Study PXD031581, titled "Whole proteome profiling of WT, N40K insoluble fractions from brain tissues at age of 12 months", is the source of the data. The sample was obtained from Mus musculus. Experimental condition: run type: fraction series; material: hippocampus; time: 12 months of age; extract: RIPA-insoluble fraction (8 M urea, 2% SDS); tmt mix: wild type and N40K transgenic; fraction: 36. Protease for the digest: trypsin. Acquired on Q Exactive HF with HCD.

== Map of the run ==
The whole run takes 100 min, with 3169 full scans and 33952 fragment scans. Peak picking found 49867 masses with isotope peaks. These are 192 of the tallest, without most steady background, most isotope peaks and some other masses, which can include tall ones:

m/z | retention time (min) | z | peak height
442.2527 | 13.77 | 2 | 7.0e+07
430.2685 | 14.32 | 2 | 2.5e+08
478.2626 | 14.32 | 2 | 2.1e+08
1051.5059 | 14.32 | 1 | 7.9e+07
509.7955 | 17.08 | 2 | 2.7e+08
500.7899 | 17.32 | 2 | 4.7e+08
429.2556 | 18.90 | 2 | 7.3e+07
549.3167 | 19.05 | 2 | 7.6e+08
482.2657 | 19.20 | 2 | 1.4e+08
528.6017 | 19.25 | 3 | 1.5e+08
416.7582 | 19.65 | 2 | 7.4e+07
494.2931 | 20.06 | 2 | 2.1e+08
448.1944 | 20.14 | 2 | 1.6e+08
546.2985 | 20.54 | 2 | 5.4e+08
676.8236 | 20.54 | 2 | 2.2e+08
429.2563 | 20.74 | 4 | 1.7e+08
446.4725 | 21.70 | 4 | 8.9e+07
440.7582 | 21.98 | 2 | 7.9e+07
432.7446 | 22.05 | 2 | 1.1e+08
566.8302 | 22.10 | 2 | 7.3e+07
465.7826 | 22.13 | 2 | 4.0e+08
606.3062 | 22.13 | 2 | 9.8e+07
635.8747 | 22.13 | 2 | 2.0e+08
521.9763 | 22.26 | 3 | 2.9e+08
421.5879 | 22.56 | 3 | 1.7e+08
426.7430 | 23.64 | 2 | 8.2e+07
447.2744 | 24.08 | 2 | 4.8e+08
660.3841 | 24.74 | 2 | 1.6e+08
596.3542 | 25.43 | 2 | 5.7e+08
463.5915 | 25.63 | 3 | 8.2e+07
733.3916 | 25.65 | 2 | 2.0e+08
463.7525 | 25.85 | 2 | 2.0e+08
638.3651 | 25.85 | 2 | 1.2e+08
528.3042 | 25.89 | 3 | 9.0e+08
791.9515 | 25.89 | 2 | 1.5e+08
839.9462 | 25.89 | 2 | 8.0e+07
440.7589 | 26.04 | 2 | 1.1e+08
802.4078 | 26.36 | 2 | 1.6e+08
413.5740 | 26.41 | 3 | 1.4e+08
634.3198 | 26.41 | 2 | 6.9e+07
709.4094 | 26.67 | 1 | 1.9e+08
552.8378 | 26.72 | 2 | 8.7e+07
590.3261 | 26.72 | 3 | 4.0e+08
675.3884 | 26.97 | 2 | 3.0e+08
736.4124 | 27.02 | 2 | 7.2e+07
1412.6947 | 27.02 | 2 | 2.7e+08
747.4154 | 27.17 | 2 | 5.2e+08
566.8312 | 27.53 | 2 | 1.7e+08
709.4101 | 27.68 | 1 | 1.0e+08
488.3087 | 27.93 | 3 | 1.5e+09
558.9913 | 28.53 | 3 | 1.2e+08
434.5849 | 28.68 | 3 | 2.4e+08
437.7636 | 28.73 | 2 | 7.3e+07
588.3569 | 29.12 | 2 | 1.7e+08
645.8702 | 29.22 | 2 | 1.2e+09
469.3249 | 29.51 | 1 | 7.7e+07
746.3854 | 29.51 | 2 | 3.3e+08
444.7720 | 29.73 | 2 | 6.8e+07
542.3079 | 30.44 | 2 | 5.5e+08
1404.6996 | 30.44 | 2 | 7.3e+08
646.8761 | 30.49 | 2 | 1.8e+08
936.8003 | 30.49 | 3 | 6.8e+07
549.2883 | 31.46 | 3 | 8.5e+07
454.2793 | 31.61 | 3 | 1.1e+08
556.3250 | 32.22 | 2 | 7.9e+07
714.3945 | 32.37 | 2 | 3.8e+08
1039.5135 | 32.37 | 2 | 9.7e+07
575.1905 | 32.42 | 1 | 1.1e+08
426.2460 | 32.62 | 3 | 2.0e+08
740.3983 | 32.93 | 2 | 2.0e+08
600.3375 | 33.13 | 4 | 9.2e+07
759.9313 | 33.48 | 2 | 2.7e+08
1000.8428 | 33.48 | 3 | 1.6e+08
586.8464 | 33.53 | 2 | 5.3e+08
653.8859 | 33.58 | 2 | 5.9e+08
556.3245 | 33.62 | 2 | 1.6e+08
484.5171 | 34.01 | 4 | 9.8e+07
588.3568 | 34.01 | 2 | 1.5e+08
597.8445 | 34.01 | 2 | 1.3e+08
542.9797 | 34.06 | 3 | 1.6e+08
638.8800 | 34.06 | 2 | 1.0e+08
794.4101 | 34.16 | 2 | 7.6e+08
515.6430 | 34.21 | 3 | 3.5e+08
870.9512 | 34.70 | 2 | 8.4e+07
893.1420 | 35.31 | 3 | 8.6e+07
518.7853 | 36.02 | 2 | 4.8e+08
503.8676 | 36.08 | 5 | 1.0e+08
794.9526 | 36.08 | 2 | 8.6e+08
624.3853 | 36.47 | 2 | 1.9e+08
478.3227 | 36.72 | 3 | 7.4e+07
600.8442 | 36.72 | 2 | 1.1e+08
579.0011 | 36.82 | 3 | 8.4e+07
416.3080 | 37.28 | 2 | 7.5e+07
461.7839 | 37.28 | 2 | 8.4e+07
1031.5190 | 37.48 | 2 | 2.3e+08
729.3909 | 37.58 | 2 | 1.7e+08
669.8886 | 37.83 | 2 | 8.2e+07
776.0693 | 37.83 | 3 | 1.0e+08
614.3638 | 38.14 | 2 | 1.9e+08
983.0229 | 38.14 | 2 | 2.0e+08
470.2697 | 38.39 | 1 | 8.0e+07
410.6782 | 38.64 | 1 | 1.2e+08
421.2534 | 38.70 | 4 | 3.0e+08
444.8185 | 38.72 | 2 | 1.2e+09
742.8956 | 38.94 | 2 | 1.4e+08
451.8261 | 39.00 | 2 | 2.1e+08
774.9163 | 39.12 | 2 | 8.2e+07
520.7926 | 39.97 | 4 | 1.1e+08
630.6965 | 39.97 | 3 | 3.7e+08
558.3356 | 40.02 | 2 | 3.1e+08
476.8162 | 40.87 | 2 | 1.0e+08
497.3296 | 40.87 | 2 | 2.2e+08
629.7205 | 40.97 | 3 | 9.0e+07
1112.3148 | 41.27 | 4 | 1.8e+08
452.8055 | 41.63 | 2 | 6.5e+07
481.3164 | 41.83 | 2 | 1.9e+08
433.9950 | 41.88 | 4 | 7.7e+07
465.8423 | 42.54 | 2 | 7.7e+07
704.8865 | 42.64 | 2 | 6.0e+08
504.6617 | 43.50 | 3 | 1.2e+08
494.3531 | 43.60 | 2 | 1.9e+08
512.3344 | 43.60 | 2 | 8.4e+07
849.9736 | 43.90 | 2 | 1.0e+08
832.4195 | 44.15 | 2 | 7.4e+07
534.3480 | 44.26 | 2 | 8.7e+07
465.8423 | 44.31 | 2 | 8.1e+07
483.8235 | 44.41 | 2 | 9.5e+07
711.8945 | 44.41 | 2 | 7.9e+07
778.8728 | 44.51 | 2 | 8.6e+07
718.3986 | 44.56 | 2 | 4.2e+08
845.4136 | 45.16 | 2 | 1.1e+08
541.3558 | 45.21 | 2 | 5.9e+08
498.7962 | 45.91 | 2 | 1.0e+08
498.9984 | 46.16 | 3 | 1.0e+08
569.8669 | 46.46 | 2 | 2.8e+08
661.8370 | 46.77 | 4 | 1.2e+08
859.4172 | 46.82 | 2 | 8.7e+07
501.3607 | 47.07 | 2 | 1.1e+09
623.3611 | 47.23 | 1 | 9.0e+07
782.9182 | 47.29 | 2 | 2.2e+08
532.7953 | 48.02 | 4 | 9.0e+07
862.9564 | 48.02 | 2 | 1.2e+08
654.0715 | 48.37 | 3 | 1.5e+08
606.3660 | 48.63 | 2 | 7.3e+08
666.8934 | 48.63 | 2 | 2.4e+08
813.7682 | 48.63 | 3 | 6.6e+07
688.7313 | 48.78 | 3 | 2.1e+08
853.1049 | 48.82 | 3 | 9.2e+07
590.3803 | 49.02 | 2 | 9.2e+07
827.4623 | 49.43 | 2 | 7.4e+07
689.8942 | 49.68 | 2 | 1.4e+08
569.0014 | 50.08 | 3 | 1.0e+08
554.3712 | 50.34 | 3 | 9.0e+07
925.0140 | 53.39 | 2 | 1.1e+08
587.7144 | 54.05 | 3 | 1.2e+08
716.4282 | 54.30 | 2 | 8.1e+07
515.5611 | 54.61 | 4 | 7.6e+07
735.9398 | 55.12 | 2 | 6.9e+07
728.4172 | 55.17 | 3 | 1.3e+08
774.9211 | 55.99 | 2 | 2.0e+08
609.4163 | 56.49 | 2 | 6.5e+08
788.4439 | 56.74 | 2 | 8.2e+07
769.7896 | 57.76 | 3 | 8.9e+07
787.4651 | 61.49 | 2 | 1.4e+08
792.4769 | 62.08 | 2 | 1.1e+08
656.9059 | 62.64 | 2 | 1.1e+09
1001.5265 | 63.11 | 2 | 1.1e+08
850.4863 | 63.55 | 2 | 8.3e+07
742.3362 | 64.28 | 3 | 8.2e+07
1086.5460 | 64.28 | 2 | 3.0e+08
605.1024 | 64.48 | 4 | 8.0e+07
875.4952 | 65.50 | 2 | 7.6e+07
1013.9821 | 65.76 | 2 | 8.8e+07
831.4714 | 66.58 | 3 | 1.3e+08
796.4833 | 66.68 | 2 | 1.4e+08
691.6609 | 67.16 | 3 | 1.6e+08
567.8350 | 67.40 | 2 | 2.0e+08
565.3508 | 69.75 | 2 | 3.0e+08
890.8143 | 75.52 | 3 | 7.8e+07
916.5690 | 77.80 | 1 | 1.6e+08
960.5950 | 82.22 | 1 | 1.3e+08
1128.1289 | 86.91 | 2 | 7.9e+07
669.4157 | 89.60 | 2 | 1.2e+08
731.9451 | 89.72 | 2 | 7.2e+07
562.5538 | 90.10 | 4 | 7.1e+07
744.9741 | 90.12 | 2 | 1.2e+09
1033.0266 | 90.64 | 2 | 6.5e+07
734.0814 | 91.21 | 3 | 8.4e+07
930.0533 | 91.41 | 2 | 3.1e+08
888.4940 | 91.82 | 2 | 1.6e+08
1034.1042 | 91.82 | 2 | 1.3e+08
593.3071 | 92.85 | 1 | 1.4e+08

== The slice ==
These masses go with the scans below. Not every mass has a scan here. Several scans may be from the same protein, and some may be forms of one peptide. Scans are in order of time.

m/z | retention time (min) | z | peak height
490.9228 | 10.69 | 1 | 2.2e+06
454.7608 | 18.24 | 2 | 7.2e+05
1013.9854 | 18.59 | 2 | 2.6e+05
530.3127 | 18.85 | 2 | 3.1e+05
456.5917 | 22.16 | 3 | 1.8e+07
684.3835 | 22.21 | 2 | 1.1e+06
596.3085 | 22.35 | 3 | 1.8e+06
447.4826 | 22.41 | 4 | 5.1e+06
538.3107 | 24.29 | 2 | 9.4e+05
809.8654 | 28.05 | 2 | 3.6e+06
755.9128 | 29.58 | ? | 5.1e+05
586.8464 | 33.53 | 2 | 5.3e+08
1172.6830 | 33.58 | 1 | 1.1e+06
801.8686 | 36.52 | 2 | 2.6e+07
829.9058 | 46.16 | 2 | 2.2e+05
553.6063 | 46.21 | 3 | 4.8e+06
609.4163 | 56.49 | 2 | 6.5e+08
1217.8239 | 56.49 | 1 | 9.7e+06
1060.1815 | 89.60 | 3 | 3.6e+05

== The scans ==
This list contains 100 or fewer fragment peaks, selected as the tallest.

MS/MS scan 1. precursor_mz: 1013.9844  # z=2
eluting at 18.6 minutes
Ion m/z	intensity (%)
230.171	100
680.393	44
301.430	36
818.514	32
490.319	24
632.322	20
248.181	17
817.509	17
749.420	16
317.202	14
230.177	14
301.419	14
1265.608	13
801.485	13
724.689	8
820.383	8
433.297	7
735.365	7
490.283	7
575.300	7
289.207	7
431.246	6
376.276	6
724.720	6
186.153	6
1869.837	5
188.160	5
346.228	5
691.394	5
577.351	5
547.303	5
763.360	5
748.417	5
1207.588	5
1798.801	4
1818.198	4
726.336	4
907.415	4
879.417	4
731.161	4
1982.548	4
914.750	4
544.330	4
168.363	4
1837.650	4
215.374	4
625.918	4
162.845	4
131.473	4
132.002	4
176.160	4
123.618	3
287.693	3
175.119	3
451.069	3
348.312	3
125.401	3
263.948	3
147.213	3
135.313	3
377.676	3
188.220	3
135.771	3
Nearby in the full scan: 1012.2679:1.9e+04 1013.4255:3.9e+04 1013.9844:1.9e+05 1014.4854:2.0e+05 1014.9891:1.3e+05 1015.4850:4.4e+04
Assignment: [+229.1629]-SGGSGGMGSGGGGGSGGGSGGK[+229.1629] 0.99
Protein: Ras/Rap GTPase-activating protein SynGAP (Syngap1, F6SEU4)
Marked peaks:
230.17: tag ion
289.21: a1
317.20: b1
346.23: a2
376.28: y1
431.25: b3
433.30: y2
490.32: y3
547.30: a5
575.30: b5
577.35: y4
632.32: b6
691.39: y6
735.37: a7
748.42: y7
763.36: b7
820.38: b8
879.42: a9
907.42: b9
1207.59: y14

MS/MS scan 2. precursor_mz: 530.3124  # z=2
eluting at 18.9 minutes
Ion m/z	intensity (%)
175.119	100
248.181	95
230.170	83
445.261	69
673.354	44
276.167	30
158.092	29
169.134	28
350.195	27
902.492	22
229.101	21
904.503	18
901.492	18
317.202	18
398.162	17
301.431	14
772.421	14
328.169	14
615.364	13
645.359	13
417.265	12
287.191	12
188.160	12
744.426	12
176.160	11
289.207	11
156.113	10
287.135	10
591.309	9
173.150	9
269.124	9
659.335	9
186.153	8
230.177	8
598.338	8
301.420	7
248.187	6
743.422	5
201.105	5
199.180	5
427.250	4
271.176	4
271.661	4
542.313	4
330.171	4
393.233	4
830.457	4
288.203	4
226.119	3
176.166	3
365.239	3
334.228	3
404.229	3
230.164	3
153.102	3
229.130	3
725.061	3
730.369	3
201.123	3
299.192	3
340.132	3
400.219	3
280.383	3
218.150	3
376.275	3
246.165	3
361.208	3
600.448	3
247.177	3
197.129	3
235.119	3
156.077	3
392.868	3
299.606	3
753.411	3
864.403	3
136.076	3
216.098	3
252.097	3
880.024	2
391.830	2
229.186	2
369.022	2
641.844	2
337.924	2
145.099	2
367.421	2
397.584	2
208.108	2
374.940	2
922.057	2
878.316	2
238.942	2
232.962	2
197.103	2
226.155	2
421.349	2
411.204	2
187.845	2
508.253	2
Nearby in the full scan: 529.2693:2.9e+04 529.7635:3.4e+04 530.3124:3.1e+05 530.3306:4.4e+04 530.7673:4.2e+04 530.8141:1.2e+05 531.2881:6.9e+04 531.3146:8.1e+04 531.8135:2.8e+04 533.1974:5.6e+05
Assignment: [+229.1629]-SQPMVLR 0.99
Protein: Ras/Rap GTPase-activating protein SynGAP (Syngap1, F6SEU4)
Marked peaks:
158.09: y1-NH3
175.12: y1
230.17: tag ion
271.18: y2-NH3
288.20: y2
289.21: a1
317.20: b1
328.17: int(PMV)
417.27: a2
427.25: b2-H2O
445.26: b2
542.31: b3
598.34: y5-NH3
615.36: y5
645.36: a4
673.35: b4
743.42: y6
744.43: a5
772.42: b5

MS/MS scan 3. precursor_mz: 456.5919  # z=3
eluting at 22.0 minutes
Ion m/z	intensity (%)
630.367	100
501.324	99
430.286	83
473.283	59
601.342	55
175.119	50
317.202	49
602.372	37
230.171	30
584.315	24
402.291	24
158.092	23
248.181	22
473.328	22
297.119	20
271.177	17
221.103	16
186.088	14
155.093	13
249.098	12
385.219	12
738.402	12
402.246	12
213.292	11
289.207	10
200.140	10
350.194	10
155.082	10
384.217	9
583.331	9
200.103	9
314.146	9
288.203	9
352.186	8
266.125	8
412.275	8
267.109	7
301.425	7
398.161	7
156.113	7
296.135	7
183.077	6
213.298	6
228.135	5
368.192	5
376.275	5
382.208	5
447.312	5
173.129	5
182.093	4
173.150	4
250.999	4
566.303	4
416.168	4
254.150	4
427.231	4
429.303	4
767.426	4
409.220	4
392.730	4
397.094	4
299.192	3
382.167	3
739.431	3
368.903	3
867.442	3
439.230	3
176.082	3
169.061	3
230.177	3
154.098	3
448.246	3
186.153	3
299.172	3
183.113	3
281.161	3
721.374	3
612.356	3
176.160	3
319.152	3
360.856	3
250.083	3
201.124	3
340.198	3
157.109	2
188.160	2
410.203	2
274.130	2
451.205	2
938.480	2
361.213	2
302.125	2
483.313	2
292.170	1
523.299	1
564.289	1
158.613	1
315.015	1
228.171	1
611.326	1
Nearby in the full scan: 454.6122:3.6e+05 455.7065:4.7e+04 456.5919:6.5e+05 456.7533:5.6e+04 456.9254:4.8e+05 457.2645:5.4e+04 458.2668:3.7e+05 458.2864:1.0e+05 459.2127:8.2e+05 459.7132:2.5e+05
Assignment: [+229.1629]-SLAEHQANLR 0.99
Protein: Ras/Rap GTPase-activating protein SynGAP (Syngap1, F6SEU4)
Marked peaks:
157.11: y1-H2O
158.09: y1-NH3
175.12: y1
186.09: int(AN)
200.10: int(QA)
200.14: int(NL-CO)
228.14: int(NL)
230.17: tag ion
249.10: int(EH-H2O)
266.13: int(HQ)
267.11: int(EH)
271.18: y2-NH3
288.20: y2
289.21: a1
299.17: int(ANL)
314.15: int(QAN)
317.20: b1
384.22: b5²⁺
385.22: y3-NH3
402.25: y3
402.29: a2
412.28: b2-H2O
427.23: int(QANL)
430.29: b2
448.25: b6²⁺
451.21: int(HQAN)
473.28: y4
473.33: a3
483.31: b3-H2O
501.32: b3
584.32: y5-NH3
601.34: y5
602.37: a4
612.36: b4-H2O
630.37: b4
721.37: y6-NH3
738.40: y6
739.43: a5
767.43: b5
867.44: y7
938.48: y8

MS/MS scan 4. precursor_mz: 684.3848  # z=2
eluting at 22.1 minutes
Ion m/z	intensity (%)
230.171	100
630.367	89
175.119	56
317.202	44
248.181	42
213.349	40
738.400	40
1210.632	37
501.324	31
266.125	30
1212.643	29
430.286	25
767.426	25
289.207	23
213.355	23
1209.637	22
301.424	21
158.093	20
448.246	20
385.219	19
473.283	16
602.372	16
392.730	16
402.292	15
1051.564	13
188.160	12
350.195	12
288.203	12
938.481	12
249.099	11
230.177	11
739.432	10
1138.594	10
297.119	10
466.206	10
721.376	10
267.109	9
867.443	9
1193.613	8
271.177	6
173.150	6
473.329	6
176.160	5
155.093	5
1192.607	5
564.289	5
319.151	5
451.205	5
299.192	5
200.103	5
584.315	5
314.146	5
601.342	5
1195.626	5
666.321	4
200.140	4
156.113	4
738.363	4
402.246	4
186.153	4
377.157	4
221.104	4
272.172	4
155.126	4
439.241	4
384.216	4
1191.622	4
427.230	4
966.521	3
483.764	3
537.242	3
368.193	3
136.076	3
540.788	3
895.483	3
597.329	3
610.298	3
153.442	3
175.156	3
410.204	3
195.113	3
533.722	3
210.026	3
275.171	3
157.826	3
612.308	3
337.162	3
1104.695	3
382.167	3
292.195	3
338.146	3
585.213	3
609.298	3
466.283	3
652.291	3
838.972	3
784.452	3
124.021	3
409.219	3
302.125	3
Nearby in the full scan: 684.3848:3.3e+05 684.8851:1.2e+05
The same neutral mass as scan 3, in a different charge state and at about the same time. The peaks in common include that scan's y1, y2, y3, y4, y5, y6, y7 and y8.
Assignment: [+229.1629]-SLAEHQANLR 0.99
Protein: Ras/Rap GTPase-activating protein SynGAP (Syngap1, F6SEU4)
Marked peaks:
158.09: y1-NH3
175.12: y1
200.10: int(QA)
230.17: tag ion
249.10: int(EH-H2O)
266.13: int(HQ)
267.11: int(EH)
271.18: y2-NH3
288.20: y2
289.21: a1
314.15: int(QAN)
317.20: b1
337.16: int(HQA)
338.15: int(AEH)
384.22: b5²⁺
385.22: y3-NH3
402.25: y3
402.29: a2
427.23: int(QANL)
430.29: b2
439.24: b6-H2O²⁺
448.25: b6²⁺
451.21: int(HQAN)
466.21: int(AEHQ)
473.28: y4
473.33: a3
483.76: b7²⁺
501.32: b3
540.79: b8²⁺
584.32: y5-NH3
597.33: b9²⁺
601.34: y5
602.37: a4
630.37: b4
721.38: y6-NH3
738.40: y6
739.43: a5
767.43: b5
867.44: y7
895.48: b6
938.48: y8
966.52: b7
1051.56: y9

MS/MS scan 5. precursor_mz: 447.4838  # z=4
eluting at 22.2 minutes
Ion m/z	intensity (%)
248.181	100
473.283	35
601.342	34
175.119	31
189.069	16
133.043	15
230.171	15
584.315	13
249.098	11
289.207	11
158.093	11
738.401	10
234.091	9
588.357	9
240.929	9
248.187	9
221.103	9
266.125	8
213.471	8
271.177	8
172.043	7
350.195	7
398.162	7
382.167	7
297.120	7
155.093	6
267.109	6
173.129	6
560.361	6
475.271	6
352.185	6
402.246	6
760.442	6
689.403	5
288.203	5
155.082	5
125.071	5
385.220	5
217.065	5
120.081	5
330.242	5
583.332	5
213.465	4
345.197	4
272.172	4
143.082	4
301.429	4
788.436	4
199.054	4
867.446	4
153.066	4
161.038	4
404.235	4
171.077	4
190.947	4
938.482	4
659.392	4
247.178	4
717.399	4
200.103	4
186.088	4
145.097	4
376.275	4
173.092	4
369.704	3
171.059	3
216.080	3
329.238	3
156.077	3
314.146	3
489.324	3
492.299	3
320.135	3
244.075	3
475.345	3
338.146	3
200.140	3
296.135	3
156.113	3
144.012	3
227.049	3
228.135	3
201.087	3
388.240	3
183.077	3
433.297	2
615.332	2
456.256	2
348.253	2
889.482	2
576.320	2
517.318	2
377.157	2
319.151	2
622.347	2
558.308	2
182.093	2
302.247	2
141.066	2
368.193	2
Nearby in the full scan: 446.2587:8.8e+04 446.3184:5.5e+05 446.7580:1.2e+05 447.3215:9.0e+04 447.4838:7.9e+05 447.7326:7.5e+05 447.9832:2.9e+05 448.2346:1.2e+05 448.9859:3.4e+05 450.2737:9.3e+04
Against scan 4, this peptide measures about 419.15 Da heavier. The peaks in common include that scan's y1, y2, y3, y4, y5, y6, y7 and y8.
Assignment: [+229.1629]-C[+57.0215]TASSLAEHQANLR 0.99
Protein: Ras/Rap GTPase-activating protein SynGAP (Syngap1, F6SEU4)
Marked peaks:
133.04: imm C(cam)
158.09: y1-NH3
175.12: y1
230.17: tag ion
271.18: y2-NH3
288.20: y2
314.15: int(QAN)
320.14: int(AEH-H2O)
338.15: int(AEH)
369.70: y6²⁺
385.22: y3-NH3
402.25: y3
456.26: y4-NH3
473.28: y4
584.32: y5-NH3
601.34: y5
738.40: y6
867.45: y7
938.48: y8

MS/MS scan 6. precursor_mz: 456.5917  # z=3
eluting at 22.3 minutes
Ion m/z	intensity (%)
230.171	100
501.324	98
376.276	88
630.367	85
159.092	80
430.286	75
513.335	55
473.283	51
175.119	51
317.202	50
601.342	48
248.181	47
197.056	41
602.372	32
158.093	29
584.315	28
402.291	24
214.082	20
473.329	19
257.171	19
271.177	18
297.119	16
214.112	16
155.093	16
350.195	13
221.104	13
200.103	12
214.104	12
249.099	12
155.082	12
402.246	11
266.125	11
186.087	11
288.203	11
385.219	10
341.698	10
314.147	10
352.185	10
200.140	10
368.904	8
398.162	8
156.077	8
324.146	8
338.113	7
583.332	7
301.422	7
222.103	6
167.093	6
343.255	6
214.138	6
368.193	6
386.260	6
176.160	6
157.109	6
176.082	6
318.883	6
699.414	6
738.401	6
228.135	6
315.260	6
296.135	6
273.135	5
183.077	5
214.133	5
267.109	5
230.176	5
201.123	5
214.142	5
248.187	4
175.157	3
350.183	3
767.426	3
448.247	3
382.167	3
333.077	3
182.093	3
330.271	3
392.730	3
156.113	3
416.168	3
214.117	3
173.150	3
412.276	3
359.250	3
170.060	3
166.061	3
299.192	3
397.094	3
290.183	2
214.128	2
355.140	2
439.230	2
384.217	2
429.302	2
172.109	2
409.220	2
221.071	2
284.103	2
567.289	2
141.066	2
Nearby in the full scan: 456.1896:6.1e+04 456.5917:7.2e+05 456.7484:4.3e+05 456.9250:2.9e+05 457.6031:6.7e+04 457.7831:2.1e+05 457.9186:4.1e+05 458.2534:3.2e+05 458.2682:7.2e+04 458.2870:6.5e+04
Same precursor as scan 3 and at about the same time. Recurring here: that scan's b5²⁺, b6²⁺, y1, y2, y3, y4, y5 and y6.
Assignment: [+229.1629]-SLAEHQANLR 0.99
Protein: Ras/Rap GTPase-activating protein SynGAP (Syngap1, F6SEU4)
Marked peaks:
157.11: y1-H2O
158.09: y1-NH3
172.11: int(QA-CO)
175.12: y1
186.09: int(AN)
200.10: int(QA)
200.14: int(NL-CO)
228.14: int(NL)
230.17: tag ion
249.10: int(EH-H2O)
266.13: int(HQ)
267.11: int(EH)
271.18: y2-NH3
288.20: y2
314.15: int(QAN)
317.20: b1
384.22: b5²⁺
385.22: y3-NH3
402.25: y3
402.29: a2
412.28: b2-H2O
430.29: b2
448.25: b6²⁺
473.28: y4
473.33: a3
501.32: b3
584.32: y5-NH3
601.34: y5
602.37: a4
630.37: b4
738.40: y6
767.43: b5

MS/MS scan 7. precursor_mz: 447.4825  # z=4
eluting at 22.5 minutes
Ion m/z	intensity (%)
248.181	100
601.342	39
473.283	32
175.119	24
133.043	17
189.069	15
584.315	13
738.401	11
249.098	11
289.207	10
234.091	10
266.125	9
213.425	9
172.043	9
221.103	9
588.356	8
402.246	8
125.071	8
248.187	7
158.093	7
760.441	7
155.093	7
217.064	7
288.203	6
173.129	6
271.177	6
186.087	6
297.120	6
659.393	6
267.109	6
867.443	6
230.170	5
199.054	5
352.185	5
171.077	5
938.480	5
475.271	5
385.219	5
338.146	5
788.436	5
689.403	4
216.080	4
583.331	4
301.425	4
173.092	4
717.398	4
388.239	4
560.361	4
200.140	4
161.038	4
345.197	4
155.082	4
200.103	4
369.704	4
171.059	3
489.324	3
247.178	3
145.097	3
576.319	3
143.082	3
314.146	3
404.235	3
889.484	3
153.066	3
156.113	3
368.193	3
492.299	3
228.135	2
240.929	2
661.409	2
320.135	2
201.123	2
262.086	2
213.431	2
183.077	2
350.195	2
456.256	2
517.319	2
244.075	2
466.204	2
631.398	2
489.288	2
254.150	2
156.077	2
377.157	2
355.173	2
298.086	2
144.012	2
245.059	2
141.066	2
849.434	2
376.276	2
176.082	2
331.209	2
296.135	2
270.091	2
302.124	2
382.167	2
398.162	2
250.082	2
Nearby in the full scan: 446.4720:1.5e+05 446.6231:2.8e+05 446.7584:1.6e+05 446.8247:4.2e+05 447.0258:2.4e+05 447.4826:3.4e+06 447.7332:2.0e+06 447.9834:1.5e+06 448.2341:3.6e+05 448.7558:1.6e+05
Same precursor as scan 5 and at about the same time. Recurring here: that scan's y2, y3, y4, y5, y6, y6²⁺, y7 and y8.
Assignment: [+229.1629]-C[+57.0215]TASSLAEHQANLR 0.99
Protein: Ras/Rap GTPase-activating protein SynGAP (Syngap1, F6SEU4)
Marked peaks:
133.04: imm C(cam)
158.09: y1-NH3
175.12: y1
230.17: tag ion
271.18: y2-NH3
288.20: y2
314.15: int(QAN)
320.14: int(AEH-H2O)
338.15: int(AEH)
369.70: y6²⁺
385.22: y3-NH3
402.25: y3
456.26: y4-NH3
466.20: int(AEHQ)
473.28: y4
584.32: y5-NH3
601.34: y5
738.40: y6
849.43: b6
867.44: y7
938.48: y8

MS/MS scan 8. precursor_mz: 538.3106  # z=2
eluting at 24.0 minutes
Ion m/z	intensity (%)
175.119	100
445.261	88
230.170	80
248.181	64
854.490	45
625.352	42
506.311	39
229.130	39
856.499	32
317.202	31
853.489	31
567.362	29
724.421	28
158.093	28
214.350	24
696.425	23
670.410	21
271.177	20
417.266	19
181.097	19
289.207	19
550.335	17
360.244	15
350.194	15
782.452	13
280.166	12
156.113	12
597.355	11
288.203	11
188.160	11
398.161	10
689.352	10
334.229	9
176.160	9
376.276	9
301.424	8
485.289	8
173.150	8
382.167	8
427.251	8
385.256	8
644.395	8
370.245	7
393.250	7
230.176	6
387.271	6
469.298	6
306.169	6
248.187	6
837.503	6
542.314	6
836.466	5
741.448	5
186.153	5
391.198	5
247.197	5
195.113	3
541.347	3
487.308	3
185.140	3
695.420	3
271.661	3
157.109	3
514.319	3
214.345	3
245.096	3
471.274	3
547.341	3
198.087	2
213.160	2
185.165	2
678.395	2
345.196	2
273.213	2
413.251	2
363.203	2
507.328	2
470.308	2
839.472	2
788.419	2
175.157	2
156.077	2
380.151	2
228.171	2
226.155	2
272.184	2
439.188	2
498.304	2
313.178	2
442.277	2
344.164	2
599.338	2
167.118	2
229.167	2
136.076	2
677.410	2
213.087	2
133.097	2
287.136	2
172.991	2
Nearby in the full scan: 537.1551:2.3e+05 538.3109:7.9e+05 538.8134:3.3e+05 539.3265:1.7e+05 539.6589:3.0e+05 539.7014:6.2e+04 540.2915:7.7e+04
Relative to scan 2, the neutral mass is about 16.00 Da heavier. Recurring here: scan 2's b1, b2, b3, y1 and y2. Moved by the same mass: that scan's b4 to 689.35, b5 to 788.42.
Assignment: [+229.1629]-SQPM[+15.9949]VLR 0.99
Protein: Ras/Rap GTPase-activating protein SynGAP (Syngap1, F6SEU4)
Marked peaks:
157.11: y1-H2O
158.09: y1-NH3
175.12: y1
230.17: tag ion
271.18: y2-NH3
288.20: y2
289.21: a1
317.20: b1
344.16: int(PM[+15.9949]V)
370.25: y3-NH3
387.27: y3
417.27: a2
427.25: b2-H2O
445.26: b2
470.31: y4-CH4SO
506.31: precursor-CH4SO²⁺
514.32: a3
542.31: b3
567.36: y5-CH4SO
625.35: b4-CH4SO
689.35: b4
695.42: y6-CH4SO
724.42: b5-CH4SO
788.42: b5
837.50: b6-CH4SO

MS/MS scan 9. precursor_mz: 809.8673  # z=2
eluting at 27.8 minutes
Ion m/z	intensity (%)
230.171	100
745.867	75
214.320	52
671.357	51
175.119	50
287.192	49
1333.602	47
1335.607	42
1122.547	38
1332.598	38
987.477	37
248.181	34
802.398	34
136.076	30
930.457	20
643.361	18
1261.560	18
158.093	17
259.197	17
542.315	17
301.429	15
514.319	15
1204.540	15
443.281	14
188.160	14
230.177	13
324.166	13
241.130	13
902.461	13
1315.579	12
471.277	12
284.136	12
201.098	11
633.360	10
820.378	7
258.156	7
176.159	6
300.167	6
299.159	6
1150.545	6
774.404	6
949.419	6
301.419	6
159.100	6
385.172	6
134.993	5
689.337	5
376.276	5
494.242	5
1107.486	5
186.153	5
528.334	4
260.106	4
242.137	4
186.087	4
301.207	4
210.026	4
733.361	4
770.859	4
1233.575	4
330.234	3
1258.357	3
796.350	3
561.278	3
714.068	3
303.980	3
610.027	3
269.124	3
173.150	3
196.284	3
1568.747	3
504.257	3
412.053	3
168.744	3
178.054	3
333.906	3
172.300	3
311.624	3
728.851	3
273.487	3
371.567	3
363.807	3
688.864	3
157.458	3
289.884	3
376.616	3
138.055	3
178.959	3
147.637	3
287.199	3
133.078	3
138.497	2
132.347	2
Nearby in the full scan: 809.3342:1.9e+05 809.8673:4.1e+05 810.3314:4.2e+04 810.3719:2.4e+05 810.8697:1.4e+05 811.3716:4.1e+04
Assignment: [+229.1629]-GPSAEMQGYM[+15.9949]M[+15.9949]R 0.99
Protein: Ras/Rap GTPase-activating protein SynGAP (Syngap1, F6SEU4)
Marked peaks:
136.08: imm Y
158.09: y1-NH3
175.12: y1
230.17: tag ion
258.16: y2-CH4SO
259.20: a1
287.19: b1
385.17: int(PSAE)
443.28: a3
471.28: b3
514.32: a4
542.32: b4
643.36: a5
671.36: b5
774.40: a6
802.40: b6
902.46: a7
930.46: b7
987.48: b8
1122.55: a9
1150.55: b9
1233.58: b10-CH4SO

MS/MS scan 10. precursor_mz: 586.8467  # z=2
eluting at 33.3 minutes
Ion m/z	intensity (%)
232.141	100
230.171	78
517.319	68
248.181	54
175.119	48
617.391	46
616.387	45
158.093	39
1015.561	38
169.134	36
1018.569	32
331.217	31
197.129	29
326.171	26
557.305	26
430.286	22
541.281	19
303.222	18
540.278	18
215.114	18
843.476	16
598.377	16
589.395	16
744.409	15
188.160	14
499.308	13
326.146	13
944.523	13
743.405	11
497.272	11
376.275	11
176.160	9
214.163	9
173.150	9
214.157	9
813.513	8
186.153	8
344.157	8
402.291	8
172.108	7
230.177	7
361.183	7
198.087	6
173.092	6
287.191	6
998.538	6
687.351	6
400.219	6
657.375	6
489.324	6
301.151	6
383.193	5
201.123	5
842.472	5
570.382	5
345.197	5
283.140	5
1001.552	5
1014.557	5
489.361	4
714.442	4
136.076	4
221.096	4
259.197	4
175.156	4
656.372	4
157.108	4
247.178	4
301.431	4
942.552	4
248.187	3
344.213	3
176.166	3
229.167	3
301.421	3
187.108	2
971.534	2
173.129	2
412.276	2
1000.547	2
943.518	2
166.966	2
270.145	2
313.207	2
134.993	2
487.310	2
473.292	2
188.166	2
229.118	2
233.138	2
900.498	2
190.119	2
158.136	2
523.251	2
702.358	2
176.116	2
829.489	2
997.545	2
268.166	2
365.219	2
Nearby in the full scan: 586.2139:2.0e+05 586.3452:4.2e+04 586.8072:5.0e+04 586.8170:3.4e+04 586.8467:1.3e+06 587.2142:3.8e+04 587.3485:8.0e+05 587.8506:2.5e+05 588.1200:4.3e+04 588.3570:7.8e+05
Assignment: [+229.1629]-TVSVPVEGR 0.99
Protein: Ras/Rap GTPase-activating protein SynGAP (Syngap1, F6SEU4)
Marked peaks:
157.11: y1-H2O
158.09: y1-NH3
169.13: int(VP-CO)
175.12: y1
187.11: int(VS)
197.13: int(VP)
201.12: int(VE-CO)
215.11: y2-NH3
229.12: int(VE)
230.17: tag ion
232.14: y2
303.22: a1
326.17: int(PVE)
331.22: b1
344.16: y3-NH3
361.18: y3
383.19: int(PVEG)
402.29: a2
412.28: b2-H2O
430.29: b2
489.32: a3
499.31: b3-H2O
517.32: b3
540.28: y5-NH3
557.31: y5
598.38: b4-H2O
616.39: b4
656.37: y6
743.41: y7
842.47: y8

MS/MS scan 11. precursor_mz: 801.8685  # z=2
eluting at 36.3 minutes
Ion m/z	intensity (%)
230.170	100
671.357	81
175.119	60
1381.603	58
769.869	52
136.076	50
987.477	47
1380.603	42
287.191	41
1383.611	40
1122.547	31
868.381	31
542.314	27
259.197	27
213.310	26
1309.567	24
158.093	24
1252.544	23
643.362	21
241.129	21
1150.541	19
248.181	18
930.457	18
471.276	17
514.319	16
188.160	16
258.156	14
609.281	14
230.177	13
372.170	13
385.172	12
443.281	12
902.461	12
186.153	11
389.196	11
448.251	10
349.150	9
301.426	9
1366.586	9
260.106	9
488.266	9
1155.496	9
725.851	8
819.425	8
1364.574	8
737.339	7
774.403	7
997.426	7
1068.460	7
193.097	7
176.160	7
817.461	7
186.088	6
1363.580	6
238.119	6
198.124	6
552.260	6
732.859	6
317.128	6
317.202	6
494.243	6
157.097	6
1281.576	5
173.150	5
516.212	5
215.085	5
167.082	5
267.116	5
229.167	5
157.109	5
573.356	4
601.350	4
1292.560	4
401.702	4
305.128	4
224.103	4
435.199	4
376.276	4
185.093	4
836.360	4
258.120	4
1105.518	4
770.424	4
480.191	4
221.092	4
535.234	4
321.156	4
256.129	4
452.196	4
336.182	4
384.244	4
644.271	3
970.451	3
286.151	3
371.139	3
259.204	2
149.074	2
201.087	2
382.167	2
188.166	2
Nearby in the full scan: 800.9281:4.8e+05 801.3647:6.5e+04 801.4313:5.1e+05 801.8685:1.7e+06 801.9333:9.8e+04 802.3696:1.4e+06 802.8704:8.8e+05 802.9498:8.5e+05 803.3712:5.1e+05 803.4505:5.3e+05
Relative to scan 9, this peptide measures about 16.00 Da lighter. The peaks in common include scan 9's b1, b3, b4, b5, b7, b8, b9 and y1.
Assignment: [+229.1629]-GPSAEMQGYMM[+15.9949]R 0.98
Protein: Ras/Rap GTPase-activating protein SynGAP (Syngap1, F6SEU4)
Marked peaks:
136.08: imm Y
157.11: y1-H2O
158.09: y1-NH3
175.12: y1
230.17: tag ion
238.12: int(PSA-H2O)
256.13: int(PSA)
258.16: y2-CH4SO
259.20: a1
287.19: b1
305.13: y2-NH3
317.13: int(MQG)
349.15: int(QGY)
384.24: b2
385.17: int(PSAE)
389.20: y3-CH4SO
443.28: a3
471.28: b3
480.19: int(MQGY)
514.32: a4
516.21: int(PSAEM)
542.31: b4
552.26: y4-CH4SO
609.28: y5-CH4SO
643.36: a5
644.27: int(PSAEMQ)
671.36: b5
737.34: y6-CH4SO
769.87: precursor-CH4SO²⁺
868.38: y7-CH4SO
902.46: a7
930.46: b7
970.45: b8-NH3
987.48: b8
997.43: y8-CH4SO
1068.46: y9-CH4SO
1122.55: a9
1150.54: b9
1155.50: y10-CH4SO
1252.54: y11-CH4SO
1281.58: b10

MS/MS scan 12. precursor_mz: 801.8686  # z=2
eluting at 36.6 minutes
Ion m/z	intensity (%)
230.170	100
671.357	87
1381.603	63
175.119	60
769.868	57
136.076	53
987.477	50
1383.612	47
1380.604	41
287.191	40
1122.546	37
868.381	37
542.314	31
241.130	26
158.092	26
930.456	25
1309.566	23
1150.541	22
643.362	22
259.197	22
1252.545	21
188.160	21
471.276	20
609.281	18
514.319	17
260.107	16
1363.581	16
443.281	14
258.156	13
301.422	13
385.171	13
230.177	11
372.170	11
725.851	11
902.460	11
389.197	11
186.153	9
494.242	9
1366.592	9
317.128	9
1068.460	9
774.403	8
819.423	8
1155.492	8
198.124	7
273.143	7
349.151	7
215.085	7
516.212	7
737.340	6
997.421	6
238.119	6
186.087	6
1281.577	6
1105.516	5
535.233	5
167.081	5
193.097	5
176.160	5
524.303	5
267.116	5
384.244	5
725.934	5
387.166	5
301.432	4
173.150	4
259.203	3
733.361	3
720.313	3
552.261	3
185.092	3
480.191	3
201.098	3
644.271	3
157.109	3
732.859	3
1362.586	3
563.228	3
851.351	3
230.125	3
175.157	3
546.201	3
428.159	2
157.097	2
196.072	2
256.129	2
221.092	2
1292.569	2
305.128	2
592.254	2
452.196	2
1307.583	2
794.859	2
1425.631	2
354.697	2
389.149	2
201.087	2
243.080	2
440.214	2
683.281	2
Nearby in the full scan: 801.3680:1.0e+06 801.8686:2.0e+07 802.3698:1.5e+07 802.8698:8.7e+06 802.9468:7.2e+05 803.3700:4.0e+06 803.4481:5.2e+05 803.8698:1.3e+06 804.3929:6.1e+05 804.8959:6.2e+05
Same precursor as scan 11 and at about the same time. Shared peaks include scan 11's b3, b4, b5, b7, b8, b9, b10 and y1.
Assignment: [+229.1629]-GPSAEMQGYMM[+15.9949]R 0.98
Protein: Ras/Rap GTPase-activating protein SynGAP (Syngap1, F6SEU4)
Marked peaks:
136.08: imm Y
157.11: y1-H2O
158.09: y1-NH3
175.12: y1
230.17: tag ion
238.12: int(PSA-H2O)
256.13: int(PSA)
258.16: y2-CH4SO
259.20: a1
287.19: b1
305.13: y2-NH3
317.13: int(MQG)
349.15: int(QGY)
384.24: b2
385.17: int(PSAE)
389.15: int(EMQ)
389.20: y3-CH4SO
443.28: a3
471.28: b3
480.19: int(MQGY)
514.32: a4
516.21: int(PSAEM)
524.30: b4-H2O
542.31: b4
552.26: y4-CH4SO
609.28: y5-CH4SO
643.36: a5
644.27: int(PSAEMQ)
671.36: b5
737.34: y6-CH4SO
769.87: precursor-CH4SO²⁺
868.38: y7-CH4SO
902.46: a7
930.46: b7
987.48: b8
997.42: y8-CH4SO
1068.46: y9-CH4SO
1122.55: a9
1150.54: b9
1155.49: y10-CH4SO
1252.55: y11-CH4SO
1281.58: b10

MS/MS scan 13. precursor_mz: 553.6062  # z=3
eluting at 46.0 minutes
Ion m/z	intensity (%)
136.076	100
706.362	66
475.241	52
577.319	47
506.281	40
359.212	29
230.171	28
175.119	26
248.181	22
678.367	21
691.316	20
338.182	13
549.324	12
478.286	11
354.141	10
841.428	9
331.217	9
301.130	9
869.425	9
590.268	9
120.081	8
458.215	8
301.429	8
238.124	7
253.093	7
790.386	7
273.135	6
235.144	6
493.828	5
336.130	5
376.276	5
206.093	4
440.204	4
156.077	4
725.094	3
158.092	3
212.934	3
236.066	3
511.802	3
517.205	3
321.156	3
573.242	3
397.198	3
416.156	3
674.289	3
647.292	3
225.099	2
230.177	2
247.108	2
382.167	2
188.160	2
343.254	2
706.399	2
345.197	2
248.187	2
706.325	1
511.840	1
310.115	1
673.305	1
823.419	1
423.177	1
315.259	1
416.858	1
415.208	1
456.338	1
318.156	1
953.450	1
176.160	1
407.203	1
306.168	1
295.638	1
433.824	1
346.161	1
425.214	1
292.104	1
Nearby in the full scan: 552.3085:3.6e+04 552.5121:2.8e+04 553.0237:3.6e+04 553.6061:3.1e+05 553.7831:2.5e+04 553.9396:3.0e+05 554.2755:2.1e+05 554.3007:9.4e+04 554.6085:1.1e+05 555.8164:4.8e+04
Assignment: [+229.1629]-EFAEYVTN[+0.9840]HYR 0.99
Protein: Ras/Rap GTPase-activating protein SynGAP (Syngap1, F6SEU4)
Marked peaks:
120.08: imm F
136.08: imm Y
158.09: y1-NH3
175.12: y1
225.10: int(N[+0.9840]H-CO)
230.17: tag ion
238.12: y3²⁺
253.09: int(N[+0.9840]H)
273.14: int(HY-CO)
295.64: y4²⁺
301.13: int(HY)
321.16: y2-NH3
331.22: a1
336.13: int(TN[+0.9840]H-H2O)
338.18: y2
346.16: y5²⁺
354.14: int(TN[+0.9840]H)
359.21: b1
416.16: int(N[+0.9840]HY)
458.22: y3-NH3
475.24: y3
478.29: a2
506.28: b2
517.21: int(TN[+0.9840]HY)
549.32: a3
573.24: y4-NH3
577.32: b3
590.27: y4
673.31: y5-H2O
674.29: y5-NH3
678.37: a4
691.32: y5
706.36: b4
790.39: y6
841.43: a5
869.43: b5
953.45: y7

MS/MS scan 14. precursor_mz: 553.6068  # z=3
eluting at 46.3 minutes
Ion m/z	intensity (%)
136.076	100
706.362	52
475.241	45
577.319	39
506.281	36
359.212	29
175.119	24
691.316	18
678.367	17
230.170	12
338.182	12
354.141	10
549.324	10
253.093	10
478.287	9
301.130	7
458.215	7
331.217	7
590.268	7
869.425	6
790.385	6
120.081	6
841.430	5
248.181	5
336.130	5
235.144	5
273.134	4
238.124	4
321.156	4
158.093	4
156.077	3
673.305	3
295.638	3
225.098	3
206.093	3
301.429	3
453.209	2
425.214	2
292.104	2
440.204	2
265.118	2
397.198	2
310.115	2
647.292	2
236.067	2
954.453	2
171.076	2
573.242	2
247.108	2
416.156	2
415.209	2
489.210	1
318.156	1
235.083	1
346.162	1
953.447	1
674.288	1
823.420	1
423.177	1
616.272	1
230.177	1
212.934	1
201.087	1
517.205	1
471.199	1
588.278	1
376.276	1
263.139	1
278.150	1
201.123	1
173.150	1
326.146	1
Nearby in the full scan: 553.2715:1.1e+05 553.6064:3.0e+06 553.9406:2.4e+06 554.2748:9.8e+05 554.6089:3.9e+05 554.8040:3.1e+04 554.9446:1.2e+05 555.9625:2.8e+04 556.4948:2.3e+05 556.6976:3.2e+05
The same precursor as scan 13 and at about the same time. Shared peaks include scan 13's y3, y3²⁺, y4, y4²⁺, y5, y5²⁺, y6 and y7.
Assignment: [+229.1629]-EFAEYVTN[+0.9840]HYR 0.99
Protein: Ras/Rap GTPase-activating protein SynGAP (Syngap1, F6SEU4)
Marked peaks:
120.08: imm F
136.08: imm Y
158.09: y1-NH3
175.12: y1
201.09: int(AE)
201.12: int(VT)
225.10: int(N[+0.9840]H-CO)
230.17: tag ion
235.14: int(YV-CO)
238.12: y3²⁺
253.09: int(N[+0.9840]H)
263.14: int(YV)
273.13: int(HY-CO)
295.64: y4²⁺
301.13: int(HY)
321.16: y2-NH3
331.22: a1
336.13: int(TN[+0.9840]H-H2O)
338.18: y2
346.16: y5²⁺
354.14: int(TN[+0.9840]H)
359.21: b1
416.16: int(N[+0.9840]HY)
453.21: int(VTN[+0.9840]H)
458.22: y3-NH3
475.24: y3
478.29: a2
506.28: b2
517.21: int(TN[+0.9840]HY)
549.32: a3
573.24: y4-NH3
577.32: b3
590.27: y4
673.31: y5-H2O
674.29: y5-NH3
678.37: a4
691.32: y5
706.36: b4
790.39: y6
841.43: a5
869.43: b5
953.45: y7

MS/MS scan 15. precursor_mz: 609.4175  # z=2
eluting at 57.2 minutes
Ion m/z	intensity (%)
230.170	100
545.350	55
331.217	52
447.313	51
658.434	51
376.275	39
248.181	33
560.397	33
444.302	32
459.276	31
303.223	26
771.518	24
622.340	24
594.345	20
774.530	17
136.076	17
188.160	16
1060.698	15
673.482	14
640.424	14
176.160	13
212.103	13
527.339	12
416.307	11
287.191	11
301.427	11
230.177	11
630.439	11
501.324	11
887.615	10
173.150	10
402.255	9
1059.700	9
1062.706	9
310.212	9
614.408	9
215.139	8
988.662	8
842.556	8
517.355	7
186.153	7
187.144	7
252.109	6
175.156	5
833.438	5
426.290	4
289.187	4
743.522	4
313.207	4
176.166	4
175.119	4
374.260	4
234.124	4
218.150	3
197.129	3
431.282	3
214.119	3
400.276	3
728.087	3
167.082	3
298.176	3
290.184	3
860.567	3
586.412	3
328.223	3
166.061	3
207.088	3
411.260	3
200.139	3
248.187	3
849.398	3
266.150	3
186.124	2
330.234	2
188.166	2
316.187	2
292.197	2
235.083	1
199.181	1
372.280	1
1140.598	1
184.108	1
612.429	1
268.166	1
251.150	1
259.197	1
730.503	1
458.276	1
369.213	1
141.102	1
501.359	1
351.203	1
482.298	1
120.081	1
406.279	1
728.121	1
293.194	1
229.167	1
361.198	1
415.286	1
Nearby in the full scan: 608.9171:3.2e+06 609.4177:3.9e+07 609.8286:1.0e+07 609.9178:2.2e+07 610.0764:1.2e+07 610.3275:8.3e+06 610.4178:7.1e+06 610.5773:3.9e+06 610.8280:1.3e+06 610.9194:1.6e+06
Assignment: [+229.1629]-TLTLIAK[+229.1629] 0.99
Protein: Ras/Rap GTPase-activating protein SynGAP (Syngap1, F6SEU4) (or a close relative)
Marked peaks:
187.14: int(LT-CO)
197.13: int(LT-H2O)
215.14: int(LT)
230.17: tag ion
303.22: a1
310.21: int(LTL-H2O)
328.22: int(LTL)
331.22: b1
376.28: y1
416.31: a2
426.29: b2-H2O
444.30: b2
447.31: y2
517.36: a3
527.34: b3-H2O
545.35: b3
560.40: y3
630.44: a4
640.42: b4-H2O
658.43: b4
673.48: y4
743.52: a5
771.52: b5
774.53: y5
842.56: b6
887.62: y6

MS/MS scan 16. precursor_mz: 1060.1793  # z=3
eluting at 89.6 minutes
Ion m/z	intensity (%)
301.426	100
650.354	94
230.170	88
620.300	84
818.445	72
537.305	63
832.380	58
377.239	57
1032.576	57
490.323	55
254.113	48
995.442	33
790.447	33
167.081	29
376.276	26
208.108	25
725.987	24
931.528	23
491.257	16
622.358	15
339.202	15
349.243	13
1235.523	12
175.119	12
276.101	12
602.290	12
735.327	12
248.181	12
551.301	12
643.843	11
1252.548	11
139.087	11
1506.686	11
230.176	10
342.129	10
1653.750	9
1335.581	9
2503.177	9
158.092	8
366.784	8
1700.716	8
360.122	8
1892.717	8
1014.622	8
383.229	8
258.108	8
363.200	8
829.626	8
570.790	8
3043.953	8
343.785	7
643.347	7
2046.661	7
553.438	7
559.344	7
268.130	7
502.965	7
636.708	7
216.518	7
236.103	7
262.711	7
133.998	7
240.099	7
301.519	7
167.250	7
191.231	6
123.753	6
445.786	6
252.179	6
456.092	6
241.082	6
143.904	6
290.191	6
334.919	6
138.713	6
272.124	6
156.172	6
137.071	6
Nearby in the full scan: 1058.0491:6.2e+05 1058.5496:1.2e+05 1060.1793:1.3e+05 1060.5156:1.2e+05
Assignment: [+229.1629]-FLC[+57.0215]PAIM[+15.9949]SPSLFGLM[+15.9949]QEYPDEQTSR 0.99
Protein: Ras/Rap GTPase-activating protein SynGAP (Syngap1, F6SEU4)
Marked peaks:
158.09: y1-NH3
175.12: y1
230.17: tag ion
240.10: int(QE-H2O)
254.11: int(SPS-H2O)
258.11: int(QE)
272.12: int(SPS)
276.10: int(M[+15.9949]Q)
342.13: int(PDE)
349.24: a1
363.20: y3
377.24: b1
490.32: b2
491.26: y4
602.29: y5-H2O
620.30: y5
622.36: a3
650.35: b3
735.33: y6
790.45: a5
818.45: b5
832.38: y7
931.53: b6
995.44: y8
1235.52: y10-NH3
1252.55: y10
1335.58: y11-CH4SO

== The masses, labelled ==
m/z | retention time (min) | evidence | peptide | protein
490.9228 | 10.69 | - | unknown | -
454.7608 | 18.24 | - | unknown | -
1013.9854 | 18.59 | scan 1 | [+229.1629]-SGGSGGMGSGGGGGSGGGSGGK[+229.1629] | Syngap1
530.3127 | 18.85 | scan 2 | [+229.1629]-SQPMVLR | Syngap1
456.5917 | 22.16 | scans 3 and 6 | [+229.1629]-SLAEHQANLR | Syngap1
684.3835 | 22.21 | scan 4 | [+229.1629]-SLAEHQANLR | Syngap1
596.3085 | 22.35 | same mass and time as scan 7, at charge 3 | [+229.1629]-C[+57.0215]TASSLAEHQANLR | Syngap1
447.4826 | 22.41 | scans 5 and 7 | [+229.1629]-C[+57.0215]TASSLAEHQANLR | Syngap1
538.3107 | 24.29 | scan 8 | [+229.1629]-SQPM[+15.9949]VLR | Syngap1
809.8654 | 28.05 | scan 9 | [+229.1629]-GPSAEMQGYM[+15.9949]M[+15.9949]R | Syngap1
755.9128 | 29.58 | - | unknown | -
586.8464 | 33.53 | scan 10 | [+229.1629]-TVSVPVEGR | Syngap1
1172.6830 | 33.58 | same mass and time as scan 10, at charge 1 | [+229.1629]-TVSVPVEGR | Syngap1
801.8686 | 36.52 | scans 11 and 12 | [+229.1629]-GPSAEMQGYMM[+15.9949]R | Syngap1
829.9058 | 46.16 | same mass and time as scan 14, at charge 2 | [+229.1629]-EFAEYVTN[+0.9840]HYR | Syngap1
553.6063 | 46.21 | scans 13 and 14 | [+229.1629]-EFAEYVTN[+0.9840]HYR | Syngap1
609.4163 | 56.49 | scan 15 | [+229.1629]-TLTLIAK[+229.1629] | Syngap1 (or a close relative)
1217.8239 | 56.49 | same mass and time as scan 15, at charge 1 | [+229.1629]-TLTLIAK[+229.1629] | Syngap1 (or a close relative)
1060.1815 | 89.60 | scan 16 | [+229.1629]-FLC[+57.0215]PAIM[+15.9949]SPSLFGLM[+15.9949]QEYPDEQTSR | Syngap1

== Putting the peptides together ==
- Scans 1, 2, 3, 4, 5, 6, 7, 8, 9, 10, 11, 12, 13, 14, 15 and 16: 9 peptides of Ras/Rap GTPase-activating protein SynGAP (Syngap1, F6SEU4). These scans cover residues 85-93, 371-392, 419-429, 531-544, 597-628 and 743-761 of its 1340 residues. 1 of the peptides could also come from a close relative.